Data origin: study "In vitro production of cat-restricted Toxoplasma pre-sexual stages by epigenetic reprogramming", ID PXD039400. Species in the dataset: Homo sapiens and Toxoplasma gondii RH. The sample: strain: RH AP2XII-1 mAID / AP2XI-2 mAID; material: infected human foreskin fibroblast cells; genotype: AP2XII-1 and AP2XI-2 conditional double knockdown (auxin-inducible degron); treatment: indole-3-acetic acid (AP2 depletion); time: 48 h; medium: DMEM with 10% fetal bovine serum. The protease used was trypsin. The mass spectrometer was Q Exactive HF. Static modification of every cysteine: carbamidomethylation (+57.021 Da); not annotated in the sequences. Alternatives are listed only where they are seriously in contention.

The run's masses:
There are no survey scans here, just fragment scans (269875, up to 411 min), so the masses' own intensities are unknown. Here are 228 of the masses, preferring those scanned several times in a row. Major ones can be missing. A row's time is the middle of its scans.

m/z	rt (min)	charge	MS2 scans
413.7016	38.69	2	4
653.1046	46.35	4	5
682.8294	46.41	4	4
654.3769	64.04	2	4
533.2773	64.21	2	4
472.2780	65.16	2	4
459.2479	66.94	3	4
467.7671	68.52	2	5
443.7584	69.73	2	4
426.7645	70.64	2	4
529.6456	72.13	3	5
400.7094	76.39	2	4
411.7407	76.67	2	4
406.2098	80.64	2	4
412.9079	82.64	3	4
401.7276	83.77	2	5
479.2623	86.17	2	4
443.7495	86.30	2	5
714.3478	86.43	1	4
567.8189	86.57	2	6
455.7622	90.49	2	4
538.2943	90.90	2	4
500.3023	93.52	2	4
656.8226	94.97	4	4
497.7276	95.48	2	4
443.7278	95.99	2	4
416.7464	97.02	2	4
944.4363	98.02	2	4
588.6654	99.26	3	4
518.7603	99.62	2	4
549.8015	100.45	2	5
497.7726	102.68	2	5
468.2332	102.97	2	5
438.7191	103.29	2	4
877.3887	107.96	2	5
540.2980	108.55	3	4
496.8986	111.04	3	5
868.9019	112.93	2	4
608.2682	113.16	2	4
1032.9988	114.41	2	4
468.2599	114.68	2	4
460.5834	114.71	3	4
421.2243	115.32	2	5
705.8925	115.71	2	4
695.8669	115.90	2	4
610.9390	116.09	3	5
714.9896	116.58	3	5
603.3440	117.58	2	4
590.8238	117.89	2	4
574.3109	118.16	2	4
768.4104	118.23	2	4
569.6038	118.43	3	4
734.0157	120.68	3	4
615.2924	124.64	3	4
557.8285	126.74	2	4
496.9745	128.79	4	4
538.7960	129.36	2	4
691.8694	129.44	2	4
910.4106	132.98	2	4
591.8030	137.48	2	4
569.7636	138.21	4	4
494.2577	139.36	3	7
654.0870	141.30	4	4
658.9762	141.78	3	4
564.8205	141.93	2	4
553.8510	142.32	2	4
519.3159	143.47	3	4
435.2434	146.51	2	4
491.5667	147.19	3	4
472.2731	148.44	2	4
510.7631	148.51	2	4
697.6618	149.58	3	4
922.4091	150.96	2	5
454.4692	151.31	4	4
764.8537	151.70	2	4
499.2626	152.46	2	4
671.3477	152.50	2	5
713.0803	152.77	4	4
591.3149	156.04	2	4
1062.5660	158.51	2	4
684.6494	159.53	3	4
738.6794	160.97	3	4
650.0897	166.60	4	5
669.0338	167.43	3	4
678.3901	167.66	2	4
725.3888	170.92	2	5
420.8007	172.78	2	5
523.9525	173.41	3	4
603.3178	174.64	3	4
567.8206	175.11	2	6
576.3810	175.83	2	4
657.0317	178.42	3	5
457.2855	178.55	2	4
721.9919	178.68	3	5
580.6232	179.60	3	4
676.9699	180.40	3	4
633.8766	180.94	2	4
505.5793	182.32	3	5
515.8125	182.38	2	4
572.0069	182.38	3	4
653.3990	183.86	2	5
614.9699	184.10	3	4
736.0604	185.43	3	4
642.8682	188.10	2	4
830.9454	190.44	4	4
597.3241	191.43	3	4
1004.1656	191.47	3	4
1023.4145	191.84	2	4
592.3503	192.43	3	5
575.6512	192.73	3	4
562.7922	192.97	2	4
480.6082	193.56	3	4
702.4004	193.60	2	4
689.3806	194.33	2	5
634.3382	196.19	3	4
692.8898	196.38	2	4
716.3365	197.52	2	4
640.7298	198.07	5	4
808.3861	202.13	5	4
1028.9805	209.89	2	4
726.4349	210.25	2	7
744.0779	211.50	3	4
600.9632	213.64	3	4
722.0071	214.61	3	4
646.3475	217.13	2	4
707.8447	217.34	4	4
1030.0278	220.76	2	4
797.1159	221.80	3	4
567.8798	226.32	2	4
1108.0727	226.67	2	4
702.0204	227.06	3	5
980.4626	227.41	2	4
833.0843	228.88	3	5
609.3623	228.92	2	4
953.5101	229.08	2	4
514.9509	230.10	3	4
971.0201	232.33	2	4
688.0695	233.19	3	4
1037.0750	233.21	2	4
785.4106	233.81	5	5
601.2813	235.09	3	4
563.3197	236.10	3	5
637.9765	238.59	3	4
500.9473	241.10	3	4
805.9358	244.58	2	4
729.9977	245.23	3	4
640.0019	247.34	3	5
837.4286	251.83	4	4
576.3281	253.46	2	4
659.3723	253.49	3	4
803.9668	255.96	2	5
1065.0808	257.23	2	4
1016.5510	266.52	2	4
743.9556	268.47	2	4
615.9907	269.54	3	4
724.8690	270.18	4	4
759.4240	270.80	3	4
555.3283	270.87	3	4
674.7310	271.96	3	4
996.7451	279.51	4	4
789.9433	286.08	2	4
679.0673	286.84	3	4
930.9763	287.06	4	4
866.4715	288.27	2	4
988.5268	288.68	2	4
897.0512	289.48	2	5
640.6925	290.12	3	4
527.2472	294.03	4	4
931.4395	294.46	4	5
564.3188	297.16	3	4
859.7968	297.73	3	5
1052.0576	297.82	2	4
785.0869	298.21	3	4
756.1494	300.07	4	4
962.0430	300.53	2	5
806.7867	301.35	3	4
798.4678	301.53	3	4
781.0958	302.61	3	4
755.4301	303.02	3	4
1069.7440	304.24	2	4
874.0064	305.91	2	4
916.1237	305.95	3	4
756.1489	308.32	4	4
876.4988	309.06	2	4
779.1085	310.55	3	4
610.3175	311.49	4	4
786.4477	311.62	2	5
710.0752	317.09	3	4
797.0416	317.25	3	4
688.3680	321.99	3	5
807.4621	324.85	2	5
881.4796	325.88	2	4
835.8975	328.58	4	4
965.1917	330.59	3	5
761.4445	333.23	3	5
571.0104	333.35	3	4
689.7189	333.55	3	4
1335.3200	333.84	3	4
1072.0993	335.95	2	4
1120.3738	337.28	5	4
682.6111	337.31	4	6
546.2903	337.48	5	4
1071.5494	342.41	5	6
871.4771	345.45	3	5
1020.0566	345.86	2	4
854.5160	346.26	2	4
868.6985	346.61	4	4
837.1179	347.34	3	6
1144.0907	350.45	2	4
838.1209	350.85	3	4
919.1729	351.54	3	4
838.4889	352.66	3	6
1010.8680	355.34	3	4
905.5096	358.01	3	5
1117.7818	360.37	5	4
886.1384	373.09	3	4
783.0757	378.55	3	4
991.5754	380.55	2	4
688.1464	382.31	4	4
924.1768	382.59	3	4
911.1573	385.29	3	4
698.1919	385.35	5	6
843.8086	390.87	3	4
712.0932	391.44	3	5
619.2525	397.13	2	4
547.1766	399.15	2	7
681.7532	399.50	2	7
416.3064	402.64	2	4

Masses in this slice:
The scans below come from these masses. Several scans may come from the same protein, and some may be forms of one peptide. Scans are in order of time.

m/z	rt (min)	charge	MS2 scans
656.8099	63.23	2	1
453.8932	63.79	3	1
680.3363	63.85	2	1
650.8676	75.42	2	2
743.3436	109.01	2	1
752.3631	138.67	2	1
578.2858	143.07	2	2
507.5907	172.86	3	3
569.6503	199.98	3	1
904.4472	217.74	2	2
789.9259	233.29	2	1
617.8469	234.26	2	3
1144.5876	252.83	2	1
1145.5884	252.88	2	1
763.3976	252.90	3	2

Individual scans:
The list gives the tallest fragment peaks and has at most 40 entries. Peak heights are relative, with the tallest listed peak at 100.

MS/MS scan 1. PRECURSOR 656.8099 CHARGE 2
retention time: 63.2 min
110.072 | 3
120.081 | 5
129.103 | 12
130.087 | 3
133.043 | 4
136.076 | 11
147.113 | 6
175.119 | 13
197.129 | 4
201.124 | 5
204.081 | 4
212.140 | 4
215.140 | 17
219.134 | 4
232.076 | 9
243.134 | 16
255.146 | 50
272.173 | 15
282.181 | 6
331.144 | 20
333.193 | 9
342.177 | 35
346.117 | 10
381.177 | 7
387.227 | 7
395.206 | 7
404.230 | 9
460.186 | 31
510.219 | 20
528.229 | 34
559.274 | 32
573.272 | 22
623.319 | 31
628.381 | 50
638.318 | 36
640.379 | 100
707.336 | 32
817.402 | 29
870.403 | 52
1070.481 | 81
Peptide candidates:
- IEAEYSTDAWK	99%
Matched peaks: {"1070.481": "y9", "870.403": "y7", "707.336": "y6", "215.140": "a2", "243.134": "b2", "129.103": "y1-H2O", "136.076": "immonium Y", "404.230": "y3", "333.193": "y2", "147.113": "y1", "130.087": "y1-NH3"}

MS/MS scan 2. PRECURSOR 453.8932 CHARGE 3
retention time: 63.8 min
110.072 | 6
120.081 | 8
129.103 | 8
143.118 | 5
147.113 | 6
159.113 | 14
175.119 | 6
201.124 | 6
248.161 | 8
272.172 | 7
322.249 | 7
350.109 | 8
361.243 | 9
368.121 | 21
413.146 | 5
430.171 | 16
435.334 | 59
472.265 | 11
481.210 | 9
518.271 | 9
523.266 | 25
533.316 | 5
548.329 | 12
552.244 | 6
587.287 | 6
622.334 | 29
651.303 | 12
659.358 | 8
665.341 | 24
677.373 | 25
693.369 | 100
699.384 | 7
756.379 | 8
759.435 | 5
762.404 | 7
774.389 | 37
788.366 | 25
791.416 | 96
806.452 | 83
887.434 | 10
Peptide candidates:
- SVDDHLAVNSFR	99%
Matched peaks: {"693.369": "y6", "806.452": "y7", "622.334": "y5", "523.266": "y4", "368.121": "internal DDH", "159.113": "a2", "472.265": "y8++", "120.081": "immonium F", "587.287": "y10++", "175.119": "y1", "110.072": "immonium H"}

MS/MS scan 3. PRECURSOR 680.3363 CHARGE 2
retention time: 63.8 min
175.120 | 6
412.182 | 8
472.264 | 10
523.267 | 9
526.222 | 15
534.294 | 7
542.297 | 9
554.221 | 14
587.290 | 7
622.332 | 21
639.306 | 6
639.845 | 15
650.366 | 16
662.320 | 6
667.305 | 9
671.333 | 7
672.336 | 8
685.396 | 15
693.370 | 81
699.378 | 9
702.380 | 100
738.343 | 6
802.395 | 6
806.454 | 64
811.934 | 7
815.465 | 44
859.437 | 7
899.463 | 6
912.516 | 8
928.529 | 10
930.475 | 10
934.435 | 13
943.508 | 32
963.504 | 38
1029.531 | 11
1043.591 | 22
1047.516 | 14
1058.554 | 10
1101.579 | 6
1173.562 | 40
Same neutral mass as scan 2, in a different charge state and at about the same time. Shared peaks include that scan's y1, y4, y5, y6, y7, y8++ and y10++.
Peptide candidates:
- SVDDHLAVNSFR	99%
Matched peaks: {"693.370": "y6", "806.454": "y7", "1173.562": "y10", "943.508": "y8", "622.332": "y5", "554.221": "b5", "934.435": "b9-NH3", "472.264": "y8++", "1058.554": "y9", "523.267": "y4", "667.305": "b6", "587.290": "y10++", "671.333": "parent-H2O++", "175.120": "y1", "738.343": "b7"}
Probable co-eluting peptide: SAGVNIIPASTGAAK (2+), giving y6 534.294, b6 542.297, y8 702.380, y9 815.465

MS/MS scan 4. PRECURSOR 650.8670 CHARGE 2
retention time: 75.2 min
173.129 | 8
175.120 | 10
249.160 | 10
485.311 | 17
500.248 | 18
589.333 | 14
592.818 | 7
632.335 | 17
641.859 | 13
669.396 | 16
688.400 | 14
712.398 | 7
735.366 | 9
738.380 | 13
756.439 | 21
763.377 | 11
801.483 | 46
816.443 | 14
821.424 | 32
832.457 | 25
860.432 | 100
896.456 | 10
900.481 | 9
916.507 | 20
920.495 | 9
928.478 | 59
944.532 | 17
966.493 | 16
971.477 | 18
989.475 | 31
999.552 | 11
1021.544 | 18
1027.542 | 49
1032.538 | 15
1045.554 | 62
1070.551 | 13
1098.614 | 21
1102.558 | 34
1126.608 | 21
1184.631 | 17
Peptide candidates:
- VREDLVSEVVR	99%
Matched peaks: {"1045.554": "y9", "928.478": "b8", "1027.542": "b9", "801.483": "y7", "1126.608": "b10", "1098.614": "a10", "916.507": "y8", "500.248": "b4", "1184.631": "y10-NH3", "688.400": "y6", "589.333": "y5", "641.859": "parent-H2O++", "999.552": "a9", "175.120": "y1", "900.481": "a8", "712.398": "b6", "592.818": "y10-NH3++"}

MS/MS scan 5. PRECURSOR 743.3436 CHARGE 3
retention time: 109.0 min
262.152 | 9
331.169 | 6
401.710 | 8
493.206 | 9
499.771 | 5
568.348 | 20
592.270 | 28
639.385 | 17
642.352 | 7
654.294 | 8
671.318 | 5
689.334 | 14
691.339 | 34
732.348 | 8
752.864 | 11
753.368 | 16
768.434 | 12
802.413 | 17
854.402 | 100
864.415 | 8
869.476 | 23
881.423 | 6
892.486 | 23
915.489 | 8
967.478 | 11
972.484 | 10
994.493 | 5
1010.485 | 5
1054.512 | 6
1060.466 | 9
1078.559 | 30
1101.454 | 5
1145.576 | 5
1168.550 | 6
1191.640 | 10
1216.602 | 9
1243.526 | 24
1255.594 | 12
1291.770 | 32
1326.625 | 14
Peptide candidates:
- AACDFLSHASNSIYVTNDSR	99%
Matched peaks: {"854.402": "y7", "691.339": "y6", "592.270": "y5", "1243.526": "b12-H2O", "1326.625": "y12", "1255.594": "y11", "967.478": "y8", "1060.466": "b10", "262.152": "y2", "732.348": "y13++", "1054.512": "y9", "1168.550": "y10"}

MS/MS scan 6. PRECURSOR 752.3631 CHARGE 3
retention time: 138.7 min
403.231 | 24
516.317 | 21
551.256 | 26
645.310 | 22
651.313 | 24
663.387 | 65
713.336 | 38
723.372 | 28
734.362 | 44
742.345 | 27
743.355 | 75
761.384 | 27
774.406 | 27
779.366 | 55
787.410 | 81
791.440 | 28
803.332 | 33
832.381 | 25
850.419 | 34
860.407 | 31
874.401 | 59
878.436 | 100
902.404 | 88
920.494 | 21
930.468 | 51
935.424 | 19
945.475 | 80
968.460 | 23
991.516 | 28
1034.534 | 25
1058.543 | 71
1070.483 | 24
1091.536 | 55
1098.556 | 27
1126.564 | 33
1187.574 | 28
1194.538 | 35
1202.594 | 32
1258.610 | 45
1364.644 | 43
Peptide candidates: no reliable match

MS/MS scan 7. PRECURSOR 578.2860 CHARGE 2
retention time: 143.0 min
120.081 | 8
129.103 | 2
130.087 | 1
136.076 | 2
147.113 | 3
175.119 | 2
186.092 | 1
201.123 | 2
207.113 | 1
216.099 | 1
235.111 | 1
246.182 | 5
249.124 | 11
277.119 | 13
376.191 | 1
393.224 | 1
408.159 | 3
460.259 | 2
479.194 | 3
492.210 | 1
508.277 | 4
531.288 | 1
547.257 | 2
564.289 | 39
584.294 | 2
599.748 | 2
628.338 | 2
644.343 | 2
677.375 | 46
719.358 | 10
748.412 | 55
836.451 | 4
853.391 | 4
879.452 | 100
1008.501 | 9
Peptide candidates:
- FEMAIGNAFR	99%
Matched peaks: {"879.452": "y8", "748.412": "y7", "677.375": "y6", "564.289": "y5", "277.119": "b2", "249.124": "a2", "1008.501": "y9", "120.081": "immonium F", "479.194": "b4", "408.159": "b3", "175.119": "y1", "547.257": "y5-NH3", "393.224": "y3"}

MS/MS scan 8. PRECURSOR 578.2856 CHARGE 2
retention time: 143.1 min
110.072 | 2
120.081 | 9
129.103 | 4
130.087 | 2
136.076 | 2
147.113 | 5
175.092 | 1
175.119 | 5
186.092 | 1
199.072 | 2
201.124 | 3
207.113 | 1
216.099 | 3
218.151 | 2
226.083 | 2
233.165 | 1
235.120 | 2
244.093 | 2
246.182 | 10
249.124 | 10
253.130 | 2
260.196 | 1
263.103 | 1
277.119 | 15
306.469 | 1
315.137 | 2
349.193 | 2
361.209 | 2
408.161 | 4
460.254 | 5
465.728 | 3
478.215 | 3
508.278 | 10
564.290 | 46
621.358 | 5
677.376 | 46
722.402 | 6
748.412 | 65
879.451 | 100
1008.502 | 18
The same precursor as scan 7 and at about the same time. Recurring here: scan 7's b2, b3, y1, y5, y6, y7, y8 and y9.
Peptide candidates:
- FEMAIGNAFR	99%
Matched peaks: {"879.451": "y8", "748.412": "y7", "677.376": "y6", "564.290": "y5", "1008.502": "y9", "277.119": "b2", "249.124": "a2", "120.081": "immonium F", "175.119": "y1", "408.161": "b3"}

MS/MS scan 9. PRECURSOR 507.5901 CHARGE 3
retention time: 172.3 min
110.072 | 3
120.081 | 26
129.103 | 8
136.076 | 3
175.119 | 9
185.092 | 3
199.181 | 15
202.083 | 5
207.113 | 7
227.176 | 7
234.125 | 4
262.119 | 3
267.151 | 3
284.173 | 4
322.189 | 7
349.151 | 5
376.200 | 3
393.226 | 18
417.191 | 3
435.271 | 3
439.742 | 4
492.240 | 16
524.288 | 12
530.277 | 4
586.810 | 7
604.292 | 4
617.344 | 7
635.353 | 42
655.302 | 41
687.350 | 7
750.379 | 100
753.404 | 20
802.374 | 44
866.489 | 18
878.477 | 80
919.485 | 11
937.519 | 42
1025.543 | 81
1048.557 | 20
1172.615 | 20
Peptide candidates:
- FSNFFKDEIAFR	99%
Matched peaks: {"750.379": "y6", "1025.543": "y8", "878.477": "y7", "635.353": "y5", "120.081": "immonium F", "1172.615": "y9", "393.226": "y3", "175.119": "y1", "617.344": "y5-H2O", "322.189": "y2", "586.810": "y9++", "687.350": "y11++", "207.113": "a2", "202.083": "internal SN", "349.151": "b3", "439.742": "y7++", "234.125": "internal NF-CO", "376.200": "y3-NH3", "262.119": "internal NF"}

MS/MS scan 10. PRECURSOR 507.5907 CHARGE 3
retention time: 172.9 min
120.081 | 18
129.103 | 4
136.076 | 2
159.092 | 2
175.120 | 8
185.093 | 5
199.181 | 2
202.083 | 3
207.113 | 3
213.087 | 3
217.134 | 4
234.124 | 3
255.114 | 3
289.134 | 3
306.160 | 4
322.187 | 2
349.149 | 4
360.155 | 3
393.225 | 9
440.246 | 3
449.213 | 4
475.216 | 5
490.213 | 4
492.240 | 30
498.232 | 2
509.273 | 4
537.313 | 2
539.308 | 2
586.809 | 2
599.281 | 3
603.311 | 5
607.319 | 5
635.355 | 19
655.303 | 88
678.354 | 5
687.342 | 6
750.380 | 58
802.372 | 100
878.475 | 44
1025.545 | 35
Same precursor as scan 9. Recurring here: scan 9's y2, y3, y5, y6, y7, y8, y9++ and y11++.
Peptide candidates:
- FSNFFKDEIAFR	99%
Matched peaks: {"750.380": "y6", "878.475": "y7", "1025.545": "y8", "635.355": "y5", "120.081": "immonium F", "393.225": "y3", "175.120": "y1", "687.342": "y11++", "349.149": "b3", "207.113": "a2", "202.083": "internal SN", "586.809": "y9++", "322.187": "y2"}

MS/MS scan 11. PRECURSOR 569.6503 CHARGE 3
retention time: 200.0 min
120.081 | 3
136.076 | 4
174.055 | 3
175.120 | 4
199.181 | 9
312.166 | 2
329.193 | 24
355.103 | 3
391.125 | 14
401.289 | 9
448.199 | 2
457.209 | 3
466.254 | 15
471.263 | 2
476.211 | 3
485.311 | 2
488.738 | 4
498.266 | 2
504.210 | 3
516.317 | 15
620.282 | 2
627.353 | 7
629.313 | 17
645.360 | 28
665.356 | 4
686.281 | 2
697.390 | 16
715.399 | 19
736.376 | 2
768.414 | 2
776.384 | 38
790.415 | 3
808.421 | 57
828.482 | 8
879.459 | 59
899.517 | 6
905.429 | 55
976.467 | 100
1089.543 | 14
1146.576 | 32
Peptide candidates:
- KAVSELSIAYEDLLR	99%
Matched peaks: {"879.459": "y7", "808.421": "y6", "645.360": "y5", "715.399": "b7", "697.390": "b7-H2O", "516.317": "y4", "401.289": "y3", "828.482": "b8", "627.353": "y5-H2O", "899.517": "b9", "136.076": "immonium Y", "175.120": "y1", "790.415": "y6-H2O"}

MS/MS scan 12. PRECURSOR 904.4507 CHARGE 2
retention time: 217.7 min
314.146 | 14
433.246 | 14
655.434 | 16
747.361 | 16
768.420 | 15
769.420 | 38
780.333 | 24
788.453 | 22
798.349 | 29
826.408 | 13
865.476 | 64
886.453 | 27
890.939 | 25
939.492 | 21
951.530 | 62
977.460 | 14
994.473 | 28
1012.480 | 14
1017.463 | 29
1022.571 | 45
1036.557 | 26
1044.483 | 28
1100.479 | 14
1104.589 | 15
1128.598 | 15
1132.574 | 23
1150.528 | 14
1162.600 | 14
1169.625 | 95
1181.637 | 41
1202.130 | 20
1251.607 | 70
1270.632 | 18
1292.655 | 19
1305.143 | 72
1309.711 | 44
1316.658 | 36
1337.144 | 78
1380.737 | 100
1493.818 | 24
Peptide candidates:
- FGVSTM(ox)FAYQTLLTGR	80%
Matched peaks: {"1169.625": "y10", "951.530": "y8", "1022.571": "y9", "1316.658": "y11", "788.453": "y7"}

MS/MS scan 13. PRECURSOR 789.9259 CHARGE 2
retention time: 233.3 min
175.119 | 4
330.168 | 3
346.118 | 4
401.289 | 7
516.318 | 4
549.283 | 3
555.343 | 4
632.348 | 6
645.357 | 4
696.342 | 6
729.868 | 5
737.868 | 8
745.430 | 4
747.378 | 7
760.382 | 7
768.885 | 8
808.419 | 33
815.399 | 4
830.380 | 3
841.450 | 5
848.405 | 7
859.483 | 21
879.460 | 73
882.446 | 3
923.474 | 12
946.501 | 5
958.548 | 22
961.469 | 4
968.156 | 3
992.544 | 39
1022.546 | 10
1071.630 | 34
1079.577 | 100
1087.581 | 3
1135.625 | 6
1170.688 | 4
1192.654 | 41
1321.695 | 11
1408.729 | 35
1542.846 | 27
Relative to scan 11, the neutral mass is about 128.09 Da lighter. Shared peaks include that scan's y1, y3, y4, y5, y6 and y7.
Peptide candidates:
- AVSELSIAYEDLLR	99%
Matched peaks: {"1079.577": "y9", "879.460": "y7", "1192.654": "y10", "992.544": "y8", "1408.729": "y12", "808.419": "y6", "1321.695": "y11", "401.289": "y3", "645.357": "y5", "516.318": "y4", "175.119": "y1", "330.168": "internal SEL"}
Probable co-eluting peptide: ANCVLVNIFGGIM(ox)R (2+), giving b3 346.118, y5 549.283, y8 923.474, y9 1022.546, y10 1135.625

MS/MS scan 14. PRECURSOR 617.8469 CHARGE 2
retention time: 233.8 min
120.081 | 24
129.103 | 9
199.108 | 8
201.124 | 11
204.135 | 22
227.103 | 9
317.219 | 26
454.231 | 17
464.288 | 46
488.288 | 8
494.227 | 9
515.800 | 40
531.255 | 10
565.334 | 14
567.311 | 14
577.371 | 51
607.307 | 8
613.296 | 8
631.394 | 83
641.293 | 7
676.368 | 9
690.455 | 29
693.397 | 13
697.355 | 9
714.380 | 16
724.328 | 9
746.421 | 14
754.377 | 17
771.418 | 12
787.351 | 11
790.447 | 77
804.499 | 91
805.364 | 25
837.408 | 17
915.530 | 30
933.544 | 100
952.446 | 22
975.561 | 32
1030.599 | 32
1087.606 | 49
Peptide candidates:
- FGPENLLFLGK	99%
Matched peaks: {"933.544": "y8", "804.499": "y7", "577.371": "y5", "1087.606": "y10", "464.288": "y4", "515.800": "y9++", "1030.599": "y9", "915.530": "y8-H2O", "690.455": "y6", "317.219": "y3", "120.081": "immonium F", "204.135": "y2", "454.231": "internal PENL", "754.377": "b7-NH3", "714.380": "internal PENLLF", "567.311": "internal PENLL", "227.103": "internal PE", "129.103": "y1-H2O", "199.108": "internal PE-CO", "488.288": "internal NLLF", "641.293": "b6-NH3"}

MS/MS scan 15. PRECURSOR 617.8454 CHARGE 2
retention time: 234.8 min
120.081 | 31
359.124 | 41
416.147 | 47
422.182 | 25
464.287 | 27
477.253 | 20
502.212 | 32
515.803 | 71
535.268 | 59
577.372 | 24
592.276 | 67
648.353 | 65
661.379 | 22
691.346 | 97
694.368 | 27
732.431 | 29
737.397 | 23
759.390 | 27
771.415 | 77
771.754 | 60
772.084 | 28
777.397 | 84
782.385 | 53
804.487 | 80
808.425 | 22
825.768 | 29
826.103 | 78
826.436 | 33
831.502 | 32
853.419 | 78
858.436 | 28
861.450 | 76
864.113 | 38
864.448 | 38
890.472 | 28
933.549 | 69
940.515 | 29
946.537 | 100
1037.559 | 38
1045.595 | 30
Same precursor as scan 14. Shared peaks include that scan's y4, y5, y7, y8 and y9++.
Peptide candidates:
- FGPENLLFLGK	99%
Matched peaks: {"804.487": "y7", "771.415": "b7", "515.803": "y9++", "933.549": "y8", "120.081": "immonium F", "464.287": "y4", "577.372": "y5"}

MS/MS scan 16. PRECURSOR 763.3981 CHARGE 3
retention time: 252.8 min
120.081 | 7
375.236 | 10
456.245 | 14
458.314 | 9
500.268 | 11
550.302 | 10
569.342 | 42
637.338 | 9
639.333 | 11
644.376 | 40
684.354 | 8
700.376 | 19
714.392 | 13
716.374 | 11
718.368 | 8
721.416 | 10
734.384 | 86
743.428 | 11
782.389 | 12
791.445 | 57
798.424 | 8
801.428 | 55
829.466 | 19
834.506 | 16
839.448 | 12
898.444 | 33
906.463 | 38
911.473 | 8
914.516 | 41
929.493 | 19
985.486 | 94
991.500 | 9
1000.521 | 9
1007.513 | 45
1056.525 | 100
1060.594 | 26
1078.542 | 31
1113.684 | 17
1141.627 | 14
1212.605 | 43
Peptide candidates:
- GQNLSASDFAGVNILTMPIPSR	60%
Matched peaks: {"801.428": "y7", "569.342": "y5", "914.516": "y8", "929.493": "y18-H2O++", "700.376": "y6", "1141.627": "y10", "120.081": "immonium F"}

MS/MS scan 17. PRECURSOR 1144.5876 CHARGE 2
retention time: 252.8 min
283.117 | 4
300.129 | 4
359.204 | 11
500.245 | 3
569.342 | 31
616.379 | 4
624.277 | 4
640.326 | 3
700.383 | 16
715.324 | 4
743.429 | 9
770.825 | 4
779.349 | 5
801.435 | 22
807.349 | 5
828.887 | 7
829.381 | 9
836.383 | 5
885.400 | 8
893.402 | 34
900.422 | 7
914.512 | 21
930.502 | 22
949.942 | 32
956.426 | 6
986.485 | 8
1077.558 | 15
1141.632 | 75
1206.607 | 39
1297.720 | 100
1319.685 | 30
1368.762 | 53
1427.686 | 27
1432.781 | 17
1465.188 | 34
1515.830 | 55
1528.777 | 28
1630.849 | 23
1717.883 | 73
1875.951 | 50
Peptide candidates:
- GQNLSASDFAGVNILTMPIPSR	99%
Matched peaks: {"1297.720": "y12", "1141.632": "y10", "1717.883": "y16", "1515.830": "y14", "1368.762": "y13", "1875.951": "y18", "569.342": "y5", "1630.849": "y15", "801.435": "y7", "914.512": "y8", "700.383": "y6", "359.204": "y3", "300.129": "b3", "500.245": "b5"}

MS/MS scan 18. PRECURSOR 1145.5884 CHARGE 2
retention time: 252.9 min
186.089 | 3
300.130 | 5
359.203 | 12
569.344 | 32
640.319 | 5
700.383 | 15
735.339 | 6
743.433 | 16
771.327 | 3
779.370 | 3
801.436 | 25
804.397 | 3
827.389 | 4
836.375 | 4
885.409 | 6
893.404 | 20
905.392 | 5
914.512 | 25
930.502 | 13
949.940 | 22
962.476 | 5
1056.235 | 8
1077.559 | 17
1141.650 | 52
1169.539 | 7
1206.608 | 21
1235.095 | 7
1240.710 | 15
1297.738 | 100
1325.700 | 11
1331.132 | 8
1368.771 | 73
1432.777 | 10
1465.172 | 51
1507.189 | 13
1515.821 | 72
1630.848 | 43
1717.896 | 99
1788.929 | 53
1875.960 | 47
Peptide candidates:
- GQNLSASDFAGVNILTMPIPSR as its M+2 isotope	95%
- GQN(deam)LSASDFAGVNILTMPIPSR as its M+1 isotope	5%
Matched peaks (first sequence): {"1297.738": "y12", "1717.896": "y16", "1368.771": "y13", "1515.821": "y14", "1788.929": "y17", "1141.650": "y10", "1875.960": "y18", "1630.848": "y15", "569.344": "y5", "914.512": "y8", "801.436": "y7", "700.383": "y6", "1240.710": "y11", "359.203": "y3", "300.130": "b3", "186.089": "b2"}

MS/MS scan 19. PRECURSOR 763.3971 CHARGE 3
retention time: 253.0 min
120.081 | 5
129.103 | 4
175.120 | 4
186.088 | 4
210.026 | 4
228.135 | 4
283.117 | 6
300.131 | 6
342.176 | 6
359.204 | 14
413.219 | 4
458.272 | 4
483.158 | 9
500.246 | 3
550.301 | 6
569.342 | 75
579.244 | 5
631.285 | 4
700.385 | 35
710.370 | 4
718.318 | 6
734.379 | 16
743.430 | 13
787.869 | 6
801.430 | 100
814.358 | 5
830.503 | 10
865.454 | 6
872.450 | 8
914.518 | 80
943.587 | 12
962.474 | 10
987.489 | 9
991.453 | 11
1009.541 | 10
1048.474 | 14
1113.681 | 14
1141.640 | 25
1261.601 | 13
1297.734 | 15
Same neutral mass as scan 17, in a different charge state and at about the same time. Shared peaks include that scan's b5, y3, y5, y6, y7, y8, y10 and y12.
Peptide candidates:
- GQNLSASDFAGVNILTMPIPSR	99%
Matched peaks: {"801.430": "y7", "914.518": "y8", "569.342": "y5", "700.385": "y6", "1141.640": "y10", "1297.734": "y12", "1048.474": "b11", "359.204": "y3", "991.453": "b10", "342.176": "y3-NH3", "300.131": "b3", "120.081": "immonium F", "228.135": "y4-NH3++", "175.120": "y1", "186.088": "b2", "413.219": "b4", "500.246": "b5"}

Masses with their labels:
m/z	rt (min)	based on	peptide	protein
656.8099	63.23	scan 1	IEAEYSTDAWK	Cytoadherence-linked asexual protein (B6KQU6)
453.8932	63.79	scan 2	SVDDHLAVNSFR	Cytoadherence-linked asexual protein (B6KQU6)
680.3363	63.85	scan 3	SVDDHLAVNSFR	Cytoadherence-linked asexual protein (B6KQU6)
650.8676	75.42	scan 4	VREDLVSEVVR	Cytoadherence-linked asexual protein (B6KQU6)
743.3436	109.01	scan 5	AACDFLSHASNSIYVTNDSR	Cytoadherence-linked asexual protein (B6KQU6)
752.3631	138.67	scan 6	no label	-
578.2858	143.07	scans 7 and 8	FEMAIGNAFR	Cytoadherence-linked asexual protein (B6KQU6)
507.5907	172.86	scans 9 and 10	FSNFFKDEIAFR	Cytoadherence-linked asexual protein (B6KQU6)
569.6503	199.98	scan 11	KAVSELSIAYEDLLR	Cytoadherence-linked asexual protein (B6KQU6)
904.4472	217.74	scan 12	FGVSTM(ox)FAYQTLLTGR (uncertain)	Cytoadherence-linked asexual protein (B6KQU6), if the peptide is right
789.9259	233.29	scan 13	AVSELSIAYEDLLR	Cytoadherence-linked asexual protein (B6KQU6)
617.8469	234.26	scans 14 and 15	FGPENLLFLGK	Cytoadherence-linked asexual protein (B6KQU6)
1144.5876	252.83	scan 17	GQNLSASDFAGVNILTMPIPSR	Cytoadherence-linked asexual protein (B6KQU6)
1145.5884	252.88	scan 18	GQNLSASDFAGVNILTMPIPSR as its M+2 isotope	Cytoadherence-linked asexual protein (B6KQU6)
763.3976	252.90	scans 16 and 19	GQNLSASDFAGVNILTMPIPSR	Cytoadherence-linked asexual protein (B6KQU6)

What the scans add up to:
- Scans 1, 2, 3, 4, 5, 7, 8, 9, 10, 11, 13, 14, 15, 17, 18 and 19: 10 peptides of Cytoadherence-linked asexual protein (BN1205_013470, B6KQU6, Toxoplasma gondii). These scans cover residues 912-933, 963-982, 988-998, 1045-1055, 1064-1090, 1157-1167, 1169-1180 and 1366-1375 of its 1490 residues. Scans 12 and 16 may belong here too.